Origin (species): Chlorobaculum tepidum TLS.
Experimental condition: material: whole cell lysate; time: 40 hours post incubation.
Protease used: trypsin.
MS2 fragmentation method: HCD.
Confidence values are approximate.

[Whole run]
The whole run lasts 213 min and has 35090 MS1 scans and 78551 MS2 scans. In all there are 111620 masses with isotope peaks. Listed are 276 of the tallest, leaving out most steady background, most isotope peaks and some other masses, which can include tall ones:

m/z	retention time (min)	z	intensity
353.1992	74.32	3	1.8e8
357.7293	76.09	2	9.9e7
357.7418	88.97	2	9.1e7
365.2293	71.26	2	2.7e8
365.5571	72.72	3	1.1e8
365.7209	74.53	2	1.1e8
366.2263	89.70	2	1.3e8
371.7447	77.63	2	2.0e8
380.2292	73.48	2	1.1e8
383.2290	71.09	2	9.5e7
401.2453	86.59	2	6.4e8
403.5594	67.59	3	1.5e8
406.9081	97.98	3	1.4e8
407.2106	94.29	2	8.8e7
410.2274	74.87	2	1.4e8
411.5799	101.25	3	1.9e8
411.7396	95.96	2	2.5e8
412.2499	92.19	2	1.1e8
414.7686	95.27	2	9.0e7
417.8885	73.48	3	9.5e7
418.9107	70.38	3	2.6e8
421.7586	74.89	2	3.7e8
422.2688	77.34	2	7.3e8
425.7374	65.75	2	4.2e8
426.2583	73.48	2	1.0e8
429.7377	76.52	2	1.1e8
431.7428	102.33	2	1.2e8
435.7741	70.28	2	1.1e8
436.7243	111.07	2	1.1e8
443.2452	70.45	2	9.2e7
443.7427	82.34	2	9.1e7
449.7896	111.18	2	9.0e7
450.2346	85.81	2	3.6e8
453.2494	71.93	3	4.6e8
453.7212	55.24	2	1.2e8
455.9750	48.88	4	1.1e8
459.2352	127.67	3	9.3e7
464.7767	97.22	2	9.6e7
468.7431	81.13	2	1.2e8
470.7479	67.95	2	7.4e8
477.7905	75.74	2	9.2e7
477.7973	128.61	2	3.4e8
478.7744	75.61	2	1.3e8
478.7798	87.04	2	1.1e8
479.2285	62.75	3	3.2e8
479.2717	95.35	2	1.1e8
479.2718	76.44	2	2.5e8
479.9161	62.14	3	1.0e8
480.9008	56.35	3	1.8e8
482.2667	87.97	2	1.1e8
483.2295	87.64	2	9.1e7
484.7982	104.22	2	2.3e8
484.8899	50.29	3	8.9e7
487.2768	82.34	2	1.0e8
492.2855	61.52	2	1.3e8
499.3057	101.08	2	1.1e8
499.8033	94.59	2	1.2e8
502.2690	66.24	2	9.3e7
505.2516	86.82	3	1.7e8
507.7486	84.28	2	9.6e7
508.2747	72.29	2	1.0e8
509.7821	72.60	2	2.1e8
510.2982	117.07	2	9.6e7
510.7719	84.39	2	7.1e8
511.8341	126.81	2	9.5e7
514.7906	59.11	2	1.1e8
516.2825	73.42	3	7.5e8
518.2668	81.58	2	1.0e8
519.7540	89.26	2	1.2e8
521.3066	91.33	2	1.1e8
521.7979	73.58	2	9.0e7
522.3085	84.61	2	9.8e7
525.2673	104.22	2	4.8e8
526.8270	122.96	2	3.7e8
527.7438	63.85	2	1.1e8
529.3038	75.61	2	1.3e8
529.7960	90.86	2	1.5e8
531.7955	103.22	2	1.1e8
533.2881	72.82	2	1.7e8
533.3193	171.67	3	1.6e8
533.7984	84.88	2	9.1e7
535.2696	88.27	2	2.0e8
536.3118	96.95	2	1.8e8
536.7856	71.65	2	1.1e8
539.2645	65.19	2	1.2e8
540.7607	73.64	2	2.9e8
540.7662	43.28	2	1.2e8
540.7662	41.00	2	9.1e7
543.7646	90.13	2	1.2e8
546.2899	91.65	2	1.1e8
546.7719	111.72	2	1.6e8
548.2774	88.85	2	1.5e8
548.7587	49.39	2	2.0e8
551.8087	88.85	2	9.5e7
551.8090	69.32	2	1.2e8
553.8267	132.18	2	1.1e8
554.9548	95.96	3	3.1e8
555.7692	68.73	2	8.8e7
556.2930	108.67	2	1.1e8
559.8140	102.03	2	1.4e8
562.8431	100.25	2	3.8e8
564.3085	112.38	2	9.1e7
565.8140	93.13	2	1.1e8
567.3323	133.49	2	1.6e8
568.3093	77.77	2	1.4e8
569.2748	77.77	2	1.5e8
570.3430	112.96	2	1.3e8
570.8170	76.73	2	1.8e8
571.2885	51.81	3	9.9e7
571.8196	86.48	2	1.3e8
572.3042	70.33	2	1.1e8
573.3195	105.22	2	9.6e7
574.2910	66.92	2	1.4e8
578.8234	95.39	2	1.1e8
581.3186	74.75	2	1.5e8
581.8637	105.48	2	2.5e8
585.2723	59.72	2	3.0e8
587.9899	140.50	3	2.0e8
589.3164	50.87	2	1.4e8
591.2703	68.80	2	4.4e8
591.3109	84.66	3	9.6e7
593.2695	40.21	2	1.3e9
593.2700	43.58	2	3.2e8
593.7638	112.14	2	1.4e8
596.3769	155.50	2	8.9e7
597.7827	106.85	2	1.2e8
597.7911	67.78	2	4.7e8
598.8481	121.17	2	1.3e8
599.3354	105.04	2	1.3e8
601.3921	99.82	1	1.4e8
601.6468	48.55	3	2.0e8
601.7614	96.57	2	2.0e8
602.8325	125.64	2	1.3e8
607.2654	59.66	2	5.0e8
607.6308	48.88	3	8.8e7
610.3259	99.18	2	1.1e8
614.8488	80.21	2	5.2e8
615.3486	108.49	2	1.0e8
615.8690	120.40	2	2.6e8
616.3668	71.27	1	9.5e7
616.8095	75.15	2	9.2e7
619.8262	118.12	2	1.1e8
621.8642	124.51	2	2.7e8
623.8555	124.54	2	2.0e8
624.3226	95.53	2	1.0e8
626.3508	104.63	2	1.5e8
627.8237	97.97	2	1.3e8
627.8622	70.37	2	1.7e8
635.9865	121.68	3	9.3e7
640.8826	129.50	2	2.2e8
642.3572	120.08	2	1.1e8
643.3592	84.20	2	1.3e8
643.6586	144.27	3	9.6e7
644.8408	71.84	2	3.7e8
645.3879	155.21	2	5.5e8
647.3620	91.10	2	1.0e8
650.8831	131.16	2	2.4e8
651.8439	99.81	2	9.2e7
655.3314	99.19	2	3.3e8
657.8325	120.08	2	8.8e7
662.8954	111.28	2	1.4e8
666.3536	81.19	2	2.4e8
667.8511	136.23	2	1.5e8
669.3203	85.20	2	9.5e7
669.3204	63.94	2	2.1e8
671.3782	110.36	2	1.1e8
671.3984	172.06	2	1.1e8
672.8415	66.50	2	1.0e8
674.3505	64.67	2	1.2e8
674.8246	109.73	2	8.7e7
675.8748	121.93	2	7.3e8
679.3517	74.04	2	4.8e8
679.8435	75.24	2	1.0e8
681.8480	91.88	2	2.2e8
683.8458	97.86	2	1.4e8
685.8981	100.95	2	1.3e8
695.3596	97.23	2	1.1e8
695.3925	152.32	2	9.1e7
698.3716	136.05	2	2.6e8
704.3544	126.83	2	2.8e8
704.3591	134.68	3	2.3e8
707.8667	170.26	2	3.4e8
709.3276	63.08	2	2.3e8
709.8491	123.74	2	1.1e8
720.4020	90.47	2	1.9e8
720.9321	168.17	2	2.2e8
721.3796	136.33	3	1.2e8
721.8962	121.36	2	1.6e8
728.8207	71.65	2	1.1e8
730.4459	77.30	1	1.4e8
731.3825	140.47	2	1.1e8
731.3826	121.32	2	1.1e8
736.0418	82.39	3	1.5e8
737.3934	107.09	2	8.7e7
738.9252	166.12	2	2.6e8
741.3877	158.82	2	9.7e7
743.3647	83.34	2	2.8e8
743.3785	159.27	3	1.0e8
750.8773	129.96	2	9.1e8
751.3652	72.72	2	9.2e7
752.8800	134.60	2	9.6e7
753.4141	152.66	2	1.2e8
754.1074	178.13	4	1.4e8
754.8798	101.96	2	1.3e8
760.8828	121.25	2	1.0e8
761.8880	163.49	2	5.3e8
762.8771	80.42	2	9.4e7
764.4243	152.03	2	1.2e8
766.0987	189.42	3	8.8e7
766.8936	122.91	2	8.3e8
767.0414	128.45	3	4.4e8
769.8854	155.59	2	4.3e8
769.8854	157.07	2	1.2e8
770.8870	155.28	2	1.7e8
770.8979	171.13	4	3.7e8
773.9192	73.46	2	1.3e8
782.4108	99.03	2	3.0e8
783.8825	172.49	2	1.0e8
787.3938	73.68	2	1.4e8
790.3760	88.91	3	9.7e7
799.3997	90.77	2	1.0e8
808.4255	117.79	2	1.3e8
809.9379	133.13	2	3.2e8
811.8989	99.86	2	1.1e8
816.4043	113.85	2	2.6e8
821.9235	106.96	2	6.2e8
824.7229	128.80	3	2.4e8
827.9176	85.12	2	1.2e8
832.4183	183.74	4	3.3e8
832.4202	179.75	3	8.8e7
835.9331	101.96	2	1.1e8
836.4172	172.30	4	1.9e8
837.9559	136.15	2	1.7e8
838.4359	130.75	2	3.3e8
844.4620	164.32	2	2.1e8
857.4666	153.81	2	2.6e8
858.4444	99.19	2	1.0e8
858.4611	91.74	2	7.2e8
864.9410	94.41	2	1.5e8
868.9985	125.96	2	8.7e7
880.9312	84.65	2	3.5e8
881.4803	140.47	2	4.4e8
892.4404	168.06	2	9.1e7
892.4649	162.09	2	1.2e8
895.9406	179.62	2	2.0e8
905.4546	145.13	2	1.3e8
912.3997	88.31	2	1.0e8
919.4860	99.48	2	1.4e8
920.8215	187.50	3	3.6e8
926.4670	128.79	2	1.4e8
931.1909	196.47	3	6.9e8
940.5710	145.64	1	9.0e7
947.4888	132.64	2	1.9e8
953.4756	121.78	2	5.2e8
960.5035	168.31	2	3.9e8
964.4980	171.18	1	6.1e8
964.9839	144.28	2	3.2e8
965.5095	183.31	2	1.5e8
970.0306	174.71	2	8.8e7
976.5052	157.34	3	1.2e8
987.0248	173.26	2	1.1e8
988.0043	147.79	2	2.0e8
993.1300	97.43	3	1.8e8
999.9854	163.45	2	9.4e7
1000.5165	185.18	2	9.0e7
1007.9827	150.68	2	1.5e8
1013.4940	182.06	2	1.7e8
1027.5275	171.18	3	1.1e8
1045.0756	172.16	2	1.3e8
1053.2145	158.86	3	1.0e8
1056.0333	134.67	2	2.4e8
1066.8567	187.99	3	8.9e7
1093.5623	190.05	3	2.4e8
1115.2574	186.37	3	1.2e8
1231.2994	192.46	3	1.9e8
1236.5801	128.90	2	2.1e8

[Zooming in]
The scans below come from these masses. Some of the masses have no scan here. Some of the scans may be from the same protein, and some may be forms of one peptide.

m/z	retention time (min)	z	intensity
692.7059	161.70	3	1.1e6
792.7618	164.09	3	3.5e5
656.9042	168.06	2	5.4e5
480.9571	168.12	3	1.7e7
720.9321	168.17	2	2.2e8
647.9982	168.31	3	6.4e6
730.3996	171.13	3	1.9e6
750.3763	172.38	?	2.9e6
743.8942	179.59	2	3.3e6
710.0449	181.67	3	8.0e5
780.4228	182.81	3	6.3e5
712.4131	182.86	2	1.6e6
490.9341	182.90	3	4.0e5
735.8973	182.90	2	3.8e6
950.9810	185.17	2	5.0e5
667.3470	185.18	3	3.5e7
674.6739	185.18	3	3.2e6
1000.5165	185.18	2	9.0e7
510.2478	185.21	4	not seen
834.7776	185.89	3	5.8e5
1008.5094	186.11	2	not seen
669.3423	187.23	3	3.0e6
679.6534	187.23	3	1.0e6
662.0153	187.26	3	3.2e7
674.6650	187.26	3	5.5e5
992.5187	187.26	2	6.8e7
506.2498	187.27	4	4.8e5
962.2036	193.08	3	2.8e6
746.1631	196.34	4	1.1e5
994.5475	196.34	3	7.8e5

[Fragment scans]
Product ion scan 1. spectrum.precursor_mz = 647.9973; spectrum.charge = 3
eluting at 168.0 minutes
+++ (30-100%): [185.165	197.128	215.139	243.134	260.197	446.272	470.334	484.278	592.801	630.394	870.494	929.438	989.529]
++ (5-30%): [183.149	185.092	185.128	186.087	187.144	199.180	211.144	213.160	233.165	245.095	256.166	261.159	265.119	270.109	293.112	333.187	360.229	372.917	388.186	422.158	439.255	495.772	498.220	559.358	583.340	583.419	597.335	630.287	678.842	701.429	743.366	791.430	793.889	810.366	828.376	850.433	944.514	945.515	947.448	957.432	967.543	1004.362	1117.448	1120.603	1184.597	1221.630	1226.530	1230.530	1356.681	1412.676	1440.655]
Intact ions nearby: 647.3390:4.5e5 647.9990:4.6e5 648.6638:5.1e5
Top hit: no peptide assigned

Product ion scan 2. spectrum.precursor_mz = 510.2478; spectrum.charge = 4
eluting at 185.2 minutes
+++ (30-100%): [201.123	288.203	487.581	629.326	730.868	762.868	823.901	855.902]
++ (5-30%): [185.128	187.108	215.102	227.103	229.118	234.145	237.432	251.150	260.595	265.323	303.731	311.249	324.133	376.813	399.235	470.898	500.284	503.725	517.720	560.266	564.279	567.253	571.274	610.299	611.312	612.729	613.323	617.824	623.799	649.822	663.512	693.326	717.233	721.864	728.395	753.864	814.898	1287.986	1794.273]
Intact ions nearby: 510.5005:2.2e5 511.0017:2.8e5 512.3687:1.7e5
Top hit: VDIADPELLELVEM[Oxidation]ELR and a calcium ion in place of two protons (+37.947 Da), position not fixed by the fragments
Match confidence: probable, 90%
Other possibilities: none
Source protein: Elongation factor Tu (tuf, Q8KAH0)
Annotated peaks:
288.203: y2
564.279: y4
693.326: y5
649.822: y10 2+
762.868: y12 2+
855.902: y14 2+
215.102: b2
611.312: b6
399.235: y3-H2O
500.284: y4-CH4SO
629.326: y5-CH4SO
728.395: y6-CH4SO
617.824: y10-CH4SO 2+
730.868: y12-CH4SO 2+
753.864: y12-H2O 2+
823.901: y14-CH4SO 2+
187.108: a2

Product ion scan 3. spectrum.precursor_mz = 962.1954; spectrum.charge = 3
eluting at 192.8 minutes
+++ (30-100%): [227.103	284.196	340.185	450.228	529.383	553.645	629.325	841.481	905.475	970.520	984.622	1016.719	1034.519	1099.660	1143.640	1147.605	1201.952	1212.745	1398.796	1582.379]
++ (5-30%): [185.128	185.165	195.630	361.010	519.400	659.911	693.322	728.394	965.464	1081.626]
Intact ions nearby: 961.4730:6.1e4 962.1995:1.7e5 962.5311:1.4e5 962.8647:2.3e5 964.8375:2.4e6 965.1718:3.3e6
Top hit: ALVVFLNKVDIADPELLELVEM[Oxidation]ELR
Match confidence: probable, 90%
Other possibilities: none
Source protein: Elongation factor Tu (tuf, Q8KAH0)
Annotated peaks:
693.322: y5
905.475: y7
1034.519: y8
1147.605: y9
185.128: b2
284.196: b3
984.622: b9
1099.660: b10
1212.745: b11
1398.796: b13
629.325: y5-CH4SO
728.394: y6-CH4SO
841.481: y7-CH4SO
970.520: y8-CH4SO
340.185: PEL internal

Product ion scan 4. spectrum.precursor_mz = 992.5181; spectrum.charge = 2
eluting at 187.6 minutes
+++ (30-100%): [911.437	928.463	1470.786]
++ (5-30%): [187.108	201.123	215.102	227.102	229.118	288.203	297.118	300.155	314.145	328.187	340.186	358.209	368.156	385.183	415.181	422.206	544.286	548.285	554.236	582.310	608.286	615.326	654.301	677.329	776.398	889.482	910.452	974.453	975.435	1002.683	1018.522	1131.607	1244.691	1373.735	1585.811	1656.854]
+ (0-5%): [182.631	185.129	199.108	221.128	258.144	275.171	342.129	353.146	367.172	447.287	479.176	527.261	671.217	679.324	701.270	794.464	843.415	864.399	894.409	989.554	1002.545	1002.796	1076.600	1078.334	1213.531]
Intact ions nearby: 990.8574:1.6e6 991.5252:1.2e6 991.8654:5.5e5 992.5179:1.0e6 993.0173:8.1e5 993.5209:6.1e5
Top hit: VDIADPELLELVEMELR
Match confidence: confident, 99%
Other possibilities: none
Source protein: Elongation factor Tu (tuf, Q8KAH0)
Annotated peaks:
288.203: y2
548.285: y4
677.329: y5
776.398: y6
889.482: y7
1018.522: y8
1131.607: y9
1244.691: y10
1373.735: y11
1470.786: y12
1585.811: y13
1656.854: y14
215.102: b2
328.187: b3
187.108: a2
185.129: IA internal
199.108: PE-CO internal
201.123: DI-CO internal
227.102: PE internal
229.118: DI internal
300.155: DIA internal
340.186: PEL internal
342.129: DPE internal
415.181: DIAD internal
582.310: PELLE internal

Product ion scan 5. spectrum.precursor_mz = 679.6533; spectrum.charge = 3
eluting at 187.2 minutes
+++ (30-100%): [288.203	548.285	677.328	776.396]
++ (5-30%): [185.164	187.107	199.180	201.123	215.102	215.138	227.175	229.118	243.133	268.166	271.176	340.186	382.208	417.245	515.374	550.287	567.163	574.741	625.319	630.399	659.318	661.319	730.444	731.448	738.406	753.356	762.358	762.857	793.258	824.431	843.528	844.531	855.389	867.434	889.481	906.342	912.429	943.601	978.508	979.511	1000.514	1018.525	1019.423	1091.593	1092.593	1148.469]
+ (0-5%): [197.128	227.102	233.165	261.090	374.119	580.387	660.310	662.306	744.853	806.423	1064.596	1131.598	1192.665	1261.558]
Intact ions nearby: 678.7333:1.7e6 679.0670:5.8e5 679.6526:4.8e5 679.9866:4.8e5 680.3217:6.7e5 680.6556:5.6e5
Compared with scan 4, this peptide measures about 52.92 Da heavier. Recurring here: that scan's b2, y2, y4, y5, y6, y7, y8 and y9.
Top hit: VDIADPELLELVEMELR and an iron(III) ion in place of three protons (+52.911 Da), position not fixed by the fragments
Match confidence: probable, 90%
Other possibilities: none
Source protein: Elongation factor Tu (tuf, Q8KAH0)
Annotated peaks:
288.203: y2
417.245: y3
548.285: y4
677.328: y5
776.396: y6
889.481: y7
1018.525: y8
1131.598: y9
762.358: y12 2+
855.389: y14 2+
215.102: b2
793.258: b7
906.342: b8
1019.423: b9
1148.469: b10
1261.558: b11
271.176: y2-NH3
659.318: y5-H2O
1000.514: y8-H2O
187.107: a2
199.180: LL-CO internal
201.123: DI-CO internal
215.138: LE-CO internal
227.175: LL internal
229.118: DI internal
243.133: LE internal
261.090: EM internal
762.857: y12 2+ isotope

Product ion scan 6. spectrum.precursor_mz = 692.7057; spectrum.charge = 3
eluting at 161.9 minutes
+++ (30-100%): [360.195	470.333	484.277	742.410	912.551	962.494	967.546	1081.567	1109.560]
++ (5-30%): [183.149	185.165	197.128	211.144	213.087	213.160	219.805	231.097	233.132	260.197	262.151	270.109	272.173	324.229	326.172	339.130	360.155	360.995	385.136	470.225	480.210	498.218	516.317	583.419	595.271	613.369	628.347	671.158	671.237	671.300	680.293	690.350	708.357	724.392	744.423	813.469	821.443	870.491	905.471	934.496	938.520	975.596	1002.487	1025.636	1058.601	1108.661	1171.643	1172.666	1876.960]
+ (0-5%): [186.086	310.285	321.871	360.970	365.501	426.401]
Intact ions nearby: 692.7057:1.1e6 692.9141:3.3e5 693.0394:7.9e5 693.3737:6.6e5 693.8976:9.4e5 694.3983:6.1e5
Top hit: RELLTEYGFPGDDIPIIK
Match confidence: confident, 99%
Other possibilities: none
Source protein: Elongation factor Tu (tuf, Q8KAH0)
Annotated peaks:
260.197: y2
470.333: y4
583.419: y5
813.469: y7
870.491: y8
967.546: y9
484.277: y9 2+
1171.643: y11
613.369: b5
742.410: b6
905.471: b7
962.494: b8
1109.560: b9
724.392: b6-H2O
934.496: a8
1081.567: a9
183.149: IP-CO internal
211.144: IP internal
213.087: TE-H2O internal
231.097: TE internal
270.109: PGD internal
324.229: IPI internal
326.172: DIP internal
385.136: PGDD internal
498.218: PGDDI internal
595.271: PGDDIP internal

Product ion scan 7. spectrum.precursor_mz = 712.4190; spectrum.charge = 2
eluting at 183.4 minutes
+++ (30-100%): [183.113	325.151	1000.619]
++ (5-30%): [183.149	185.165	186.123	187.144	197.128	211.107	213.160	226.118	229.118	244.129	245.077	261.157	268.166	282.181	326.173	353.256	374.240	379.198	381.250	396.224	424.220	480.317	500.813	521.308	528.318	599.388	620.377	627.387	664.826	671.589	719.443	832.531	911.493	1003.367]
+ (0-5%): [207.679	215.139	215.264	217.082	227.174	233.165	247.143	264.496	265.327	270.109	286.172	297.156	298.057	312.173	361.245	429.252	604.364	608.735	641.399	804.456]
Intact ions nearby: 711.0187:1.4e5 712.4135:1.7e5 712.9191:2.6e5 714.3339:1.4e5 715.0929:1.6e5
Top hit: [Gln->pyro-Glu]-QVNVPALVVFLNK
Match confidence: confident, 99%
Other possibilities: none
Source protein: Elongation factor Tu (tuf, Q8KAH0)
Annotated peaks:
261.157: y2
374.240: y3
521.308: y4
620.377: y5
719.443: y6
832.531: y7
1000.619: y9
500.813: y9 2+
211.107: b2
325.151: b3
424.220: b4
804.456: b8
244.129: y2-NH3
183.113: a2
297.156: a3
396.224: a4
185.165: LV-CO internal
197.128: VP internal
213.160: LV internal
247.143: VF internal
268.166: VPA internal
282.181: PAL internal
381.250: VPAL internal
480.317: PALVV internal
627.387: PALVVF internal

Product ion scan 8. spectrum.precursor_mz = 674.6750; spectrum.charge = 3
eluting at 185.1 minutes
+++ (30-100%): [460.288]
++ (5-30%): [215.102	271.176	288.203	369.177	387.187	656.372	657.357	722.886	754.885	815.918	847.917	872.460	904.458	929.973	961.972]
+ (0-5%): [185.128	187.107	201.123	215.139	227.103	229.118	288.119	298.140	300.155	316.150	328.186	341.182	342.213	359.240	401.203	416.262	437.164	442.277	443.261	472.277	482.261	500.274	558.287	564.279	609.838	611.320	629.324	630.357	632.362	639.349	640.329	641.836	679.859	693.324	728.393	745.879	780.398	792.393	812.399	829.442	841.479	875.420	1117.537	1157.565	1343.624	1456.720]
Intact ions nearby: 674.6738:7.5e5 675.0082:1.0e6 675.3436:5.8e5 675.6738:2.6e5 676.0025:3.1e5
Against scan 2, this peptide measures about 15.96 Da lighter. Shared peaks include that scan's b2, y2, y4 and y5. Shifted by that mass, divided by the ion's charge: that scan's y12 2+ to 754.885, y14 2+ to 847.917.
Top hit: VDIADPELLELVEM[Oxidation]ELR, carrying a sodium ion in place of a proton (+21.982 Da) at an undetermined site
Match confidence: probable, 90%
Other possibilities: none
Source protein: Elongation factor Tu (tuf, Q8KAH0)
Annotated peaks:
288.203: y2
564.279: y4
693.324: y5
792.393: y6
754.885: y12 2+
812.399: y13 2+
847.917: y14 2+
904.458: y15 2+
961.972: y16 2+
215.102: b2
328.186: b3
875.420: b8
1117.537: b10
271.176: y2-NH3
629.324: y5-CH4SO
728.393: y6-CH4SO
841.479: y7-CH4SO
722.886: y12-CH4SO 2+
745.879: y12-H2O 2+
780.398: y13-CH4SO 2+
815.918: y14-CH4SO 2+
872.460: y15-CH4SO 2+
929.973: y16-CH4SO 2+
187.107: a2
300.155: DIA internal

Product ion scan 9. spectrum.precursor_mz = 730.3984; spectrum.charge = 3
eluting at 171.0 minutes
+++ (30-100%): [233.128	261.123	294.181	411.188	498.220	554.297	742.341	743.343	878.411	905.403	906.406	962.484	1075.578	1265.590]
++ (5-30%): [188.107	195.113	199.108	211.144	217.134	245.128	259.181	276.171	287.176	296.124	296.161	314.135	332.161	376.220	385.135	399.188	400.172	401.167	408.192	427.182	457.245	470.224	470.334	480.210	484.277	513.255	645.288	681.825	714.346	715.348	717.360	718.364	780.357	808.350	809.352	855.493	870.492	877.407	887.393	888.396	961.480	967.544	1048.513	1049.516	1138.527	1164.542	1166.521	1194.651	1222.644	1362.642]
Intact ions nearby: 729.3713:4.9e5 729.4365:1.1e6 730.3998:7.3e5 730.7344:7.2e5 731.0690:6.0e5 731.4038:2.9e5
Against scan 6, the neutral mass is about 113.08 Da heavier. The peaks in common include scan 6's y4, y8, y9 and y9 2+. Moved by the same mass: scan 6's b6 to 855.493 (b7 here), b8 to 1075.578 (b9 here), b9 to 1222.644 (b10 here).
Top hit: LRELLTEYGFPGDDIPIIK
Match confidence: likely, 80%
Other possibilities: none
Source protein: Elongation factor Tu (tuf, Q8KAH0), if the peptide is right
Annotated peaks:
470.334: y4
870.492: y8
967.544: y9
484.277: y9 2+
855.493: b7
1075.578: b9
1222.644: b10
1194.651: a10

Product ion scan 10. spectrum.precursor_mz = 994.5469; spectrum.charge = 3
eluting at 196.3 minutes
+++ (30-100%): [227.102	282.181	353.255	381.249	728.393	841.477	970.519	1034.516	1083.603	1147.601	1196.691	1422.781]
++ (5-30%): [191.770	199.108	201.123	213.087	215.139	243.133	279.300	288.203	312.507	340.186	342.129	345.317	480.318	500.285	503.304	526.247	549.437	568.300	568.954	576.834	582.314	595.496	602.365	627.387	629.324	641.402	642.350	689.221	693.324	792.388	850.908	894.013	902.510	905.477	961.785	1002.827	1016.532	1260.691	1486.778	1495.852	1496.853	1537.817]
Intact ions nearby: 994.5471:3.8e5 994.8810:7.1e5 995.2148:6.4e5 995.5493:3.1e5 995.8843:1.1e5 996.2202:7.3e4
Against scan 3, this peptide measures about 97.05 Da heavier. Shared peaks include scan 3's y5, y7, y8 and y9. Moved by the same mass: that scan's b2 to 282.181 (b3 here), b3 to 381.249 (b4 here), b13 to 1495.852 (b14 here).
Top hit: PALVVFLNKVDIADPELLELVEM[Oxidation]ELR
Match confidence: confident, 99%
Other possibilities: none
Source protein: Elongation factor Tu (tuf, Q8KAH0)
Annotated peaks:
288.203: y2
693.324: y5
792.388: y6
905.477: y7
1034.516: y8
1147.601: y9
1260.691: y10
1486.778: y12
282.181: b3
381.249: b4
480.318: b5
627.387: b6
1495.852: b14
500.285: y4-CH4SO
629.324: y5-CH4SO
728.393: y6-CH4SO
841.477: y7-CH4SO
970.519: y8-CH4SO
1083.603: y9-CH4SO
1196.691: y10-CH4SO
1422.781: y12-CH4SO
1537.817: y13-CH4SO
353.255: a4
340.186: PEL internal
342.129: DPE internal
582.314: PELLE internal
1496.853: b14 isotope

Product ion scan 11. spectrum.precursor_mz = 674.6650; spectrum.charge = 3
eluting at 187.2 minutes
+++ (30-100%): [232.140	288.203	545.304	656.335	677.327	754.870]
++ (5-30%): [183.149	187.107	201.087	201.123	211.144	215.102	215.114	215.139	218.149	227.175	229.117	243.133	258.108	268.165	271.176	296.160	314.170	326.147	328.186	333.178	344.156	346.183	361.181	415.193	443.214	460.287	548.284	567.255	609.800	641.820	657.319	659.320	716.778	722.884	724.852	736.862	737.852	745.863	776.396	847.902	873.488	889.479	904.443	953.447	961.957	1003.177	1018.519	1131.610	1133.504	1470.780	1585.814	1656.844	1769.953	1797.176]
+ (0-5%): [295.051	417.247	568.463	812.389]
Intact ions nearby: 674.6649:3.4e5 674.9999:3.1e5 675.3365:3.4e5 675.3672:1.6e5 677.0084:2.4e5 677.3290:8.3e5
Compared with scan 2, this peptide measures about 15.99 Da lighter. Recurring here: scan 2's b2 and y2. Moved by the same mass, divided by the ion's charge: that scan's y4 to 548.284, y5 to 677.327, y12 2+ to 754.870, y14 2+ to 847.902.
Top hit: VDIADPELLELVEMELR plus a calcium ion in place of two protons (+37.947 Da), site not determined
Match confidence: probable, 90%
Other possibilities: none
Source protein: Elongation factor Tu (tuf, Q8KAH0)
Annotated peaks:
288.203: y2
417.247: y3
548.284: y4
677.327: y5
776.396: y6
889.479: y7
1018.519: y8
1131.610: y9
754.870: y12 2+
812.389: y13 2+
847.902: y14 2+
904.443: y15 2+
961.957: y16 2+
215.102: b2
328.186: b3
1133.504: b10
271.176: y2-NH3
659.320: y5-H2O
745.863: y12-H2O 2+
953.447: y16-NH3 2+
187.107: a2

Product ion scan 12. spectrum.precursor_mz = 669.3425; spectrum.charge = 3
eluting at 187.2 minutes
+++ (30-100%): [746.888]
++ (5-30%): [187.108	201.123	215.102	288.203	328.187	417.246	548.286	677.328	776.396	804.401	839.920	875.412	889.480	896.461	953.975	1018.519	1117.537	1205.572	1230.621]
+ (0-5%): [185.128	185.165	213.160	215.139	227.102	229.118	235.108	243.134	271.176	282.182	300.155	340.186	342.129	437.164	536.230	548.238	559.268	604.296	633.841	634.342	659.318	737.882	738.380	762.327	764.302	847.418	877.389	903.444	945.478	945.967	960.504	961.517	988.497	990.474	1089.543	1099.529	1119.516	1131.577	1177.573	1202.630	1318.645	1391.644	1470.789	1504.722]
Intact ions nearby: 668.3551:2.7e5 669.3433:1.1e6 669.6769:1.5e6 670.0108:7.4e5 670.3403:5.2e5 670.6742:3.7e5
Against scan 8, the neutral mass is about 16.00 Da lighter. Shared peaks include scan 8's b2, b3, b8, b10 and y2. Moved by the same mass, divided by the ion's charge: scan 8's y4 to 548.286, y5 to 677.328, y6 to 776.396, y12 2+ to 746.888, y13 2+ to 804.401.
Top hit: VDIADPELLELVEMELR plus a sodium ion in place of a proton (+21.982 Da), site not determined
Match confidence: probable, 90%
Other possibilities: none
Source protein: Elongation factor Tu (tuf, Q8KAH0)
Annotated peaks:
288.203: y2
417.246: y3
548.286: y4
677.328: y5
776.396: y6
889.480: y7
1018.519: y8
746.888: y12 2+
804.401: y13 2+
839.920: y14 2+
896.461: y15 2+
953.975: y16 2+
215.102: b2
328.187: b3
762.327: b7
875.412: b8
988.497: b9
1117.537: b10
1230.621: b11
271.176: y2-NH3
659.318: y5-H2O
737.882: y12-H2O 2+
738.380: y12-NH3 2+
1099.529: b10-H2O
187.108: a2
847.418: a8
960.504: a9
1089.543: a10
1202.630: a11
185.128: IA internal
185.165: LV-CO internal
201.123: DI-CO internal
213.160: LV internal
215.139: LE-CO internal
229.118: DI internal
243.134: LE internal
300.155: DIA internal
604.296: PE[Cation:Na]LLE internal

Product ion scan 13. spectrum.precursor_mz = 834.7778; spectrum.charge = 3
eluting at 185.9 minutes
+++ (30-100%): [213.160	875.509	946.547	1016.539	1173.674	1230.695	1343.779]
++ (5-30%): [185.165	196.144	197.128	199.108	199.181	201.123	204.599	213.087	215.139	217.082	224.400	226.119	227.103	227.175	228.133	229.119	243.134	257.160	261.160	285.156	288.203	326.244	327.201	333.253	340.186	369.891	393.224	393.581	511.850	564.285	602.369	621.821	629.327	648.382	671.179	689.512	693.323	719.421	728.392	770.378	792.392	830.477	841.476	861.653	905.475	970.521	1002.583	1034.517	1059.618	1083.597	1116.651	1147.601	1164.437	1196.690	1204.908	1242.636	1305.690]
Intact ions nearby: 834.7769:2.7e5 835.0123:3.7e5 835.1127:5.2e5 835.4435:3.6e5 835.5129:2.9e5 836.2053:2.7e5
Relative to scan 3, this peptide measures about 382.25 Da lighter. The peaks in common include scan 3's y5, y7, y8 and y9. Shifted by that mass: scan 3's b9 to 602.369 (b5 here), b11 to 830.477 (b7 here), b13 to 1016.539 (b9 here).
Top hit: FLNKVDIADPELLELVEM[Oxidation]ELR
Match confidence: confident, 99%
Other possibilities: none
Source protein: Elongation factor Tu (tuf, Q8KAH0)
Annotated peaks:
288.203: y2
564.285: y4
693.323: y5
792.392: y6
905.475: y7
1034.517: y8
1147.601: y9
261.160: b2
602.369: b5
830.477: b7
1016.539: b9
1242.636: b11
621.821: b11 2+
629.327: y5-CH4SO
728.392: y6-CH4SO
841.476: y7-CH4SO
970.521: y8-CH4SO
1083.597: y9-CH4SO
1196.690: y10-CH4SO

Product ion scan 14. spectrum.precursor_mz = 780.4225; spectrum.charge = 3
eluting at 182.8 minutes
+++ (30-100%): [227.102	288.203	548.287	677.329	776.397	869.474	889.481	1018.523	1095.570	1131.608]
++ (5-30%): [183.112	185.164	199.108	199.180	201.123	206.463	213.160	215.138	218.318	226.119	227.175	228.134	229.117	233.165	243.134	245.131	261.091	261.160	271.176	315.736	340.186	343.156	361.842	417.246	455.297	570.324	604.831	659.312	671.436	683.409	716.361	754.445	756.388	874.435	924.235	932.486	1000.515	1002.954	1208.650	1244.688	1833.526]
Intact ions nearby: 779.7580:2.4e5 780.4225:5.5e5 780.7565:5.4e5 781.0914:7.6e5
Compared with scan 4, this peptide measures about 355.22 Da heavier. Recurring here: scan 4's y2, y4, y5, y6, y7, y8, y9 and y10. Moved by the same mass: that scan's b2 to 570.324 (b5 here), b3 to 683.409 (b6 here).
Top hit: LNKVDIADPELLELVEMELR
Match confidence: confident, 99%
Other possibilities: none
Source protein: Elongation factor Tu (tuf, Q8KAH0)
Annotated peaks:
288.203: y2
417.246: y3
548.287: y4
677.329: y5
776.397: y6
889.481: y7
1018.523: y8
1131.608: y9
1244.688: y10
228.134: b2
455.297: b4
570.324: b5
683.409: b6
754.445: b7
869.474: b8
1095.570: b10
1208.650: b11
604.831: b11 2+
271.176: y2-NH3
659.312: y5-H2O
1000.515: y8-H2O
185.164: LV-CO internal
199.108: PE-CO internal
199.180: LL-CO internal
201.123: DI-CO internal
213.160: LV internal
215.138: EL-CO internal
227.102: PE internal
227.175: LL internal
229.117: DI internal
243.134: EL internal
261.091: EM internal
340.186: PEL internal

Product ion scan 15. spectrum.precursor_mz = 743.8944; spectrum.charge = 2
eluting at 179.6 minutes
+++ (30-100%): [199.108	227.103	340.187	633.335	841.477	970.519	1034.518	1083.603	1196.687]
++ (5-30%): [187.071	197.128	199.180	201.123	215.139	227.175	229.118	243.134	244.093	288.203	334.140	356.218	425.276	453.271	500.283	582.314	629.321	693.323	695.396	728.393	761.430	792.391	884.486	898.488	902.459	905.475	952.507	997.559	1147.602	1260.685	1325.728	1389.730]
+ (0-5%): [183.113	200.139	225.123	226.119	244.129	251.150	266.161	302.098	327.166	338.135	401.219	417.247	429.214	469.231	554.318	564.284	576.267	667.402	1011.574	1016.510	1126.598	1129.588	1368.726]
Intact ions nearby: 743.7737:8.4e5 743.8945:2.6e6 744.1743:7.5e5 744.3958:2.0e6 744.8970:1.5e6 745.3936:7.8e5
Relative to scan 13, this peptide measures about 1015.54 Da lighter. The peaks in common include that scan's y2, y4, y5, y6, y7, y8 and y9. Shifted by that mass: scan 13's b11 to 227.103 (b2 here).
Top hit: PELLELVEM[Oxidation]ELR
Match confidence: confident, 99%
Other possibilities: none
Source protein: Elongation factor Tu (tuf, Q8KAH0)
Annotated peaks:
288.203: y2
417.247: y3
564.284: y4
693.323: y5
792.391: y6
905.475: y7
1034.518: y8
1147.602: y9
1260.685: y10
1389.730: y11
227.103: b2
340.187: b3
453.271: b4
582.314: b5
695.396: b6
500.283: y4-CH4SO
629.321: y5-CH4SO
728.393: y6-CH4SO
841.477: y7-CH4SO
970.519: y8-CH4SO
1016.510: y8-H2O
1083.603: y9-CH4SO
1129.588: y9-H2O
1196.687: y10-CH4SO
1325.728: y11-CH4SO
199.108: a2
425.276: a4
554.318: a5
667.402: a6
199.180: LL-CO internal
201.123: VE-CO internal
215.139: EL-CO internal
225.123: EL-H2O internal
227.175: LL internal
229.118: VE internal
243.134: EL internal
356.218: ELL internal

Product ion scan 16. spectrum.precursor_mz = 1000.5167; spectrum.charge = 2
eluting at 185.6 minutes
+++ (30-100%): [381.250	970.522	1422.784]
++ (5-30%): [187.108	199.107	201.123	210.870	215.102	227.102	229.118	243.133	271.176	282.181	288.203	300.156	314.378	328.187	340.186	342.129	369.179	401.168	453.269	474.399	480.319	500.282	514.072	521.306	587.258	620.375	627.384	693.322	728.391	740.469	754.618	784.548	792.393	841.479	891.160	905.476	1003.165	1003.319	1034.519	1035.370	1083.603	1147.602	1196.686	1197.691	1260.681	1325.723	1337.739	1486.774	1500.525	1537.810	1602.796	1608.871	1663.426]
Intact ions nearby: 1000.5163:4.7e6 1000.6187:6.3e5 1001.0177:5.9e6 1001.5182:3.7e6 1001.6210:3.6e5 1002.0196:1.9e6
Relative to scan 4, this peptide measures about 16.00 Da heavier. Shared peaks include scan 4's b2, b3 and y2. Shifted by that mass: scan 4's y5 to 693.322, y6 to 792.393, y7 to 905.476, y8 to 1034.519, y9 to 1147.602.
Top hit: VDIADPELLELVEM[Oxidation]ELR
Match confidence: confident, 99%
Other possibilities: none
Source protein: Elongation factor Tu (tuf, Q8KAH0)
Annotated peaks:
288.203: y2
693.322: y5
792.393: y6
905.476: y7
1034.519: y8
1147.602: y9
1260.681: y10
1486.774: y12
215.102: b2
328.187: b3
271.176: y2-NH3
500.282: y4-CH4SO
728.391: y6-CH4SO
841.479: y7-CH4SO
970.522: y8-CH4SO
1083.603: y9-CH4SO
1196.686: y10-CH4SO
1325.723: y11-CH4SO
1422.784: y12-CH4SO
1537.810: y13-CH4SO
187.108: a2
300.156: DIA internal
340.186: PEL internal
342.129: DPE internal
453.269: PELL internal
1197.691: y10-CH4SO isotope

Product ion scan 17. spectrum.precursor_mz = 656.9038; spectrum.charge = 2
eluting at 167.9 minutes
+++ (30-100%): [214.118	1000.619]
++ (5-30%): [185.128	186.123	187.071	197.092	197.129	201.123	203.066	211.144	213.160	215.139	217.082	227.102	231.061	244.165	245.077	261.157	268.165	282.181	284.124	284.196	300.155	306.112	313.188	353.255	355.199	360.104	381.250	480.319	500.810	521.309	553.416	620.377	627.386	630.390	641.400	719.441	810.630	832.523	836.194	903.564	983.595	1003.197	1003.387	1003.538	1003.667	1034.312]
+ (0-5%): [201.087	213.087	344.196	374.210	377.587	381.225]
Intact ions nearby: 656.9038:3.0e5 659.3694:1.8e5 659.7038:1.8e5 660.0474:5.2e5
Against scan 7, the neutral mass is about 111.03 Da lighter. The peaks in common include scan 7's y2, y4, y5, y6, y7, y9 and y9 2+. Shifted by that mass: that scan's b3 to 214.118 (b2 here), b4 to 313.188 (b3 here).
Top hit: VNVPALVVFLNK
Match confidence: confident, 99%
Other possibilities: none
Source protein: Elongation factor Tu (tuf, Q8KAH0)
Annotated peaks:
261.157: y2
521.309: y4
620.377: y5
719.441: y6
832.523: y7
903.564: y8
1000.619: y9
500.810: y9 2+
214.118: b2
313.188: b3
983.595: y9-NH3
197.092: b2-NH3
186.123: a2
185.128: AL internal
197.129: VP internal
213.160: LV internal
268.165: VPA internal
282.181: PAL internal
284.196: ALV internal
381.250: VPAL internal
480.319: PALVV internal
627.386: PALVVF internal

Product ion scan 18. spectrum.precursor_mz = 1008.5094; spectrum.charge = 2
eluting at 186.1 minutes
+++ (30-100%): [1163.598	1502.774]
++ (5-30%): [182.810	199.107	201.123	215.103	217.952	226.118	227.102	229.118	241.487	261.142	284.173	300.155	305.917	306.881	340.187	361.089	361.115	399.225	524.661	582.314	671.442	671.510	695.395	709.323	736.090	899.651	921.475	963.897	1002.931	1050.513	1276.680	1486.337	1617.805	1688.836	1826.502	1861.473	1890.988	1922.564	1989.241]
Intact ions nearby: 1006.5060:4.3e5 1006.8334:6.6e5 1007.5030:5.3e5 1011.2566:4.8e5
Compared with scan 4, this peptide measures about 31.98 Da heavier. Recurring here: scan 4's b2. Moved by the same mass: scan 4's y5 to 709.323, y7 to 921.475, y8 to 1050.513, y9 to 1163.598, y10 to 1276.680.
Top hit: VDIADPELLELVEM[Dioxidation]ELR
Match confidence: probable, 85%
Other possibilities: none
Source protein: Elongation factor Tu (tuf, Q8KAH0)
Annotated peaks:
709.323: y5
921.475: y7
1050.513: y8
1163.598: y9
1276.680: y10
1502.774: y12
1617.805: y13
1688.836: y14
215.103: b2
399.225: b4
199.107: PE-CO internal
201.123: DI-CO internal
227.102: PE internal
229.118: DI internal
300.155: DIA internal
340.187: PEL internal
582.314: PELLE internal
695.395: PELLEL internal

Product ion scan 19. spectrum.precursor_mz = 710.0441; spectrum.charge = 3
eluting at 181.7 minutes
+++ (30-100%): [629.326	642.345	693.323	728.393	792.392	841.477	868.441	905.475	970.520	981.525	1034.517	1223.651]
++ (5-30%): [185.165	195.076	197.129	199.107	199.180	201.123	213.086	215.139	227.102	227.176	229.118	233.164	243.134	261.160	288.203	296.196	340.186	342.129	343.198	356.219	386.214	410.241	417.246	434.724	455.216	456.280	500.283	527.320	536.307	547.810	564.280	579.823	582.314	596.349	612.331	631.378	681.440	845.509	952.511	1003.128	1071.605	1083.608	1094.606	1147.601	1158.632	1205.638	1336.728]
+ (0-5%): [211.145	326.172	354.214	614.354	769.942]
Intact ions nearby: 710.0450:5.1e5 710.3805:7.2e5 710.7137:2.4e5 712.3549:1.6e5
Against scan 16, the neutral mass is about 128.09 Da heavier. Shared peaks include that scan's y2, y5, y6, y7, y8 and y9. Moved by the same mass: that scan's b2 to 343.198 (b3 here), b3 to 456.280 (b4 here).
Top hit: KVDIADPELLELVEM[Oxidation]ELR
Match confidence: confident, 99%
Other possibilities: none
Source protein: Elongation factor Tu (tuf, Q8KAH0)
Annotated peaks:
288.203: y2
417.246: y3
564.280: y4
693.323: y5
792.392: y6
905.475: y7
1034.517: y8
1147.601: y9
343.198: b3
456.280: b4
527.320: b5
642.345: b6
868.441: b8
434.724: b8 2+
981.525: b9
1094.606: b10
547.810: b10 2+
1223.651: b11
612.331: b11 2+
1336.728: b12
500.283: y4-CH4SO
629.326: y5-CH4SO
728.393: y6-CH4SO
841.477: y7-CH4SO
970.520: y8-CH4SO
1083.608: y9-CH4SO
211.145: b2-NH3
326.172: b3-NH3
1205.638: b11-H2O
614.354: a6
199.107: PE-CO internal
199.180: LL-CO internal
201.123: DI-CO internal
213.086: DP internal
215.139: EL-CO internal
227.102: PE internal
227.176: LL internal
229.118: DI internal
243.134: EL internal
340.186: PEL internal
342.129: DPE internal
356.219: ELL internal
455.216: DPEL internal
582.314: PELLE internal

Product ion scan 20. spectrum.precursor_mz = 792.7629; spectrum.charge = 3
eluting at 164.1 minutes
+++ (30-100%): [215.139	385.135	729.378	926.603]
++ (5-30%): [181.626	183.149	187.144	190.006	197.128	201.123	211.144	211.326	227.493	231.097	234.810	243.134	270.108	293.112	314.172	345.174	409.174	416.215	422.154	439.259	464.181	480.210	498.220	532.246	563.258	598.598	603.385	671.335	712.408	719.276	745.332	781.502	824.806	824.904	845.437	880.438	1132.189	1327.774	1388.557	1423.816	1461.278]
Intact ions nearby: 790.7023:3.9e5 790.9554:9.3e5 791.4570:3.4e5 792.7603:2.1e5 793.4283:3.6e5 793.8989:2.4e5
Top hit: ELLTEYGFPGDDIPIIKGSALK
Match confidence: possible, 60%
Other possibilities: none
Source protein: Elongation factor Tu (tuf, Q8KAH0), if the peptide is right
Annotated peaks:
603.385: y6
926.603: y9
1423.816: y14
712.408: y14 2+
243.134: b2
201.123: y4-NH3 2+
439.259: b4-H2O
215.139: a2
270.108: PGD internal
385.135: PGDD internal
498.220: PGDDI internal

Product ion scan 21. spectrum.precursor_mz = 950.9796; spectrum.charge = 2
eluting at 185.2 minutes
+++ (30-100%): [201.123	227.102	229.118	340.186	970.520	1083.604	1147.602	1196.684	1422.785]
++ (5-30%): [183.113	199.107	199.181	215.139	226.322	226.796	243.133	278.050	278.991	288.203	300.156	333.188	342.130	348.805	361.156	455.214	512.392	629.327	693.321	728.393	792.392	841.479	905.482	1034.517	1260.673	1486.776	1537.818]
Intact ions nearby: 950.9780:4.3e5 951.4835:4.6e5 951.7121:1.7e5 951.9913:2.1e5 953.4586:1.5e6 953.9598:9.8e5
Against scan 16, the neutral mass is about 99.07 Da lighter. The two peak together, so the shorter may have broken off the longer in the ion source. The peaks in common include scan 16's y2, y5, y6, y7, y8, y9, y10 and y12. Moved by the same mass: scan 16's b3 to 229.118 (b2 here).
Top hit: DIADPELLELVEM[Oxidation]ELR
Match confidence: confident, 99%
Other possibilities: none
Source protein: Elongation factor Tu (tuf, Q8KAH0)
Annotated peaks:
288.203: y2
693.321: y5
792.392: y6
905.482: y7
1034.517: y8
1147.602: y9
1260.673: y10
1486.776: y12
229.118: b2
300.156: b3
629.327: y5-CH4SO
728.393: y6-CH4SO
841.479: y7-CH4SO
970.520: y8-CH4SO
1083.604: y9-CH4SO
1196.684: y10-CH4SO
1422.785: y12-CH4SO
1537.818: y13-CH4SO
201.123: a2
340.186: PEL internal
342.130: DPE internal
455.214: DPEL internal

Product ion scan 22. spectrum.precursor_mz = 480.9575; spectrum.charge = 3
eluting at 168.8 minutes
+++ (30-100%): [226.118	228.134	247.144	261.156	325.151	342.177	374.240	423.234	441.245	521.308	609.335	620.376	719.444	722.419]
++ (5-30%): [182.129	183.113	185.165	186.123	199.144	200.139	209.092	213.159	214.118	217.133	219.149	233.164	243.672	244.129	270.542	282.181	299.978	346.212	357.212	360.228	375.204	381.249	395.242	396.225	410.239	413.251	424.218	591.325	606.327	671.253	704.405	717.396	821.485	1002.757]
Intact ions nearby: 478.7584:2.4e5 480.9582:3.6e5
Against scan 7, the neutral mass is about 17.03 Da heavier. The peaks in common include scan 7's y2, y3, y4, y5 and y6. Moved by the same mass: scan 7's b2 to 228.134, b3 to 342.177, b4 to 441.245, b8 to 821.485.
Top hit: QVNVPALVVFLNK
Match confidence: confident, 99%
Other possibilities: none
Source protein: Elongation factor Tu (tuf, Q8KAH0)
Annotated peaks:
261.156: y2
374.240: y3
521.308: y4
620.376: y5
719.444: y6
360.228: y6 2+
228.134: b2
342.177: b3
441.245: b4
609.335: b6
722.419: b7
821.485: b8
244.129: y2-NH3
357.212: y3-NH3
325.151: b3-NH3
423.234: b4-H2O
424.218: b4-NH3
591.325: b6-H2O
704.405: b7-H2O
200.139: a2
413.251: a4
185.165: LV-CO internal
186.123: VN-CO internal
199.144: VV internal
213.159: LV internal
214.118: VN internal
219.149: VF-CO internal
247.144: VF internal
282.181: PAL internal
346.212: VVF internal
375.204: FLN internal
381.249: VPAL internal
410.239: VNVP internal

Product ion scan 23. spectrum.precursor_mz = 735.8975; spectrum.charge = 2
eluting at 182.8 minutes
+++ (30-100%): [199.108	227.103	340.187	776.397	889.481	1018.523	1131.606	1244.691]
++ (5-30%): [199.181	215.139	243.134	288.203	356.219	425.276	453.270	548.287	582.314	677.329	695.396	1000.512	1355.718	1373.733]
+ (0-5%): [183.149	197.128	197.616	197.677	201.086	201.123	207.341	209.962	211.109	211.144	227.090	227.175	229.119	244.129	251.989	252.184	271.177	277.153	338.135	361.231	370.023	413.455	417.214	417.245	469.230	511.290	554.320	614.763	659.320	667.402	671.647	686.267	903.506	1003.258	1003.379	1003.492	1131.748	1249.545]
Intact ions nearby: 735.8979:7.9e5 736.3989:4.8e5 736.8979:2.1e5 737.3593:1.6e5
Relative to scan 15, this peptide measures about 15.99 Da lighter. Shared peaks include that scan's b2, b3, b4, b5, b6, y2 and y3. Shifted by that mass: that scan's y4 to 548.287, y5 to 677.329, y6 to 776.397, y7 to 889.481, y8 to 1018.523.
Top hit: PELLELVEMELR
Match confidence: confident, 99%
Other possibilities: none
Source protein: Elongation factor Tu (tuf, Q8KAH0)
Annotated peaks:
288.203: y2
417.245: y3
548.287: y4
677.329: y5
776.397: y6
889.481: y7
1018.523: y8
1131.606: y9
1244.691: y10
1373.733: y11
227.103: b2
340.187: b3
453.270: b4
582.314: b5
695.396: b6
271.177: y2-NH3
659.320: y5-H2O
1000.512: y8-H2O
1355.718: y11-H2O
199.108: a2
425.276: a4
554.320: a5
667.402: a6
199.181: LL-CO internal
201.123: VE-CO internal
211.109: VE-H2O internal
215.139: EL-CO internal
227.175: LL internal
229.119: VE internal
243.134: EL internal
356.219: ELL internal

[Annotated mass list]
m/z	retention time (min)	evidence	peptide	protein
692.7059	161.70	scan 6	RELLTEYGFPGDDIPIIK	tuf
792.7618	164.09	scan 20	ELLTEYGFPGDDIPIIKGSALK (uncertain)	tuf, if the peptide is right
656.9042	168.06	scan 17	VNVPALVVFLNK	tuf
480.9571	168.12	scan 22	QVNVPALVVFLNK	tuf
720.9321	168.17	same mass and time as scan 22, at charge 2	QVNVPALVVFLNK	tuf
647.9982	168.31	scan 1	unassigned	-
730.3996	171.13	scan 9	LRELLTEYGFPGDDIPIIK (uncertain)	tuf, if the peptide is right
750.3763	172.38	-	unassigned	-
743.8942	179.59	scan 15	PELLELVEM[Oxidation]ELR	tuf
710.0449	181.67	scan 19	KVDIADPELLELVEM[Oxidation]ELR	tuf
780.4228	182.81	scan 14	LNKVDIADPELLELVEMELR	tuf
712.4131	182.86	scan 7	[Gln->pyro-Glu]-QVNVPALVVFLNK	tuf
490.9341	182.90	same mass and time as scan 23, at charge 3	PELLELVEMELR	tuf
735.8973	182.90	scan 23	PELLELVEMELR	tuf
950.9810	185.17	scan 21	DIADPELLELVEM[Oxidation]ELR	tuf
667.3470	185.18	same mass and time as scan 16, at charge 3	VDIADPELLELVEM[Oxidation]ELR	tuf
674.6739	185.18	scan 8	VDIADPELLELVEM[Oxidation]ELR with a sodium ion in place of a proton (+21.982 Da) (unlocalised)	tuf
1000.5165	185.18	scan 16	VDIADPELLELVEM[Oxidation]ELR	tuf
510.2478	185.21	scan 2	VDIADPELLELVEM[Oxidation]ELR with a calcium ion in place of two protons (+37.947 Da); the site is not settled	tuf
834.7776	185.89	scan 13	FLNKVDIADPELLELVEM[Oxidation]ELR	tuf
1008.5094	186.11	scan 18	VDIADPELLELVEM[Dioxidation]ELR	tuf
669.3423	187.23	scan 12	VDIADPELLELVEMELR and a sodium ion in place of a proton (+21.982 Da), position not fixed by the fragments	tuf
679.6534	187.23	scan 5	VDIADPELLELVEMELR with an iron(III) ion in place of three protons (+52.911 Da) (unlocalised)	tuf
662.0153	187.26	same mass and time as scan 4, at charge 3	VDIADPELLELVEMELR	tuf
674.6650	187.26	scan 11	VDIADPELLELVEMELR and a calcium ion in place of two protons (+37.947 Da), position not fixed by the fragments	tuf
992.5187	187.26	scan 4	VDIADPELLELVEMELR	tuf
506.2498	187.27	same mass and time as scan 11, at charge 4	VDIADPELLELVEMELR + a calcium ion in place of two protons (+37.947 Da) (site open)	tuf
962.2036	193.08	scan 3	ALVVFLNKVDIADPELLELVEM[Oxidation]ELR	tuf
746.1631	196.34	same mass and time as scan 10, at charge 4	PALVVFLNKVDIADPELLELVEM[Oxidation]ELR	tuf
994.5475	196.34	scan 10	PALVVFLNKVDIADPELLELVEM[Oxidation]ELR	tuf

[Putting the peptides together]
- Scans 2, 3, 4, 5, 6, 7, 8, 10, 11, 12, 13, 14, 15, 16, 17, 18, 19, 21, 22 and 23: 11 peptides of Elongation factor Tu (tuf, Q8KAH0). These scans cover residues 125-171 of its 393 residues. Scans 9 and 20 may belong here too.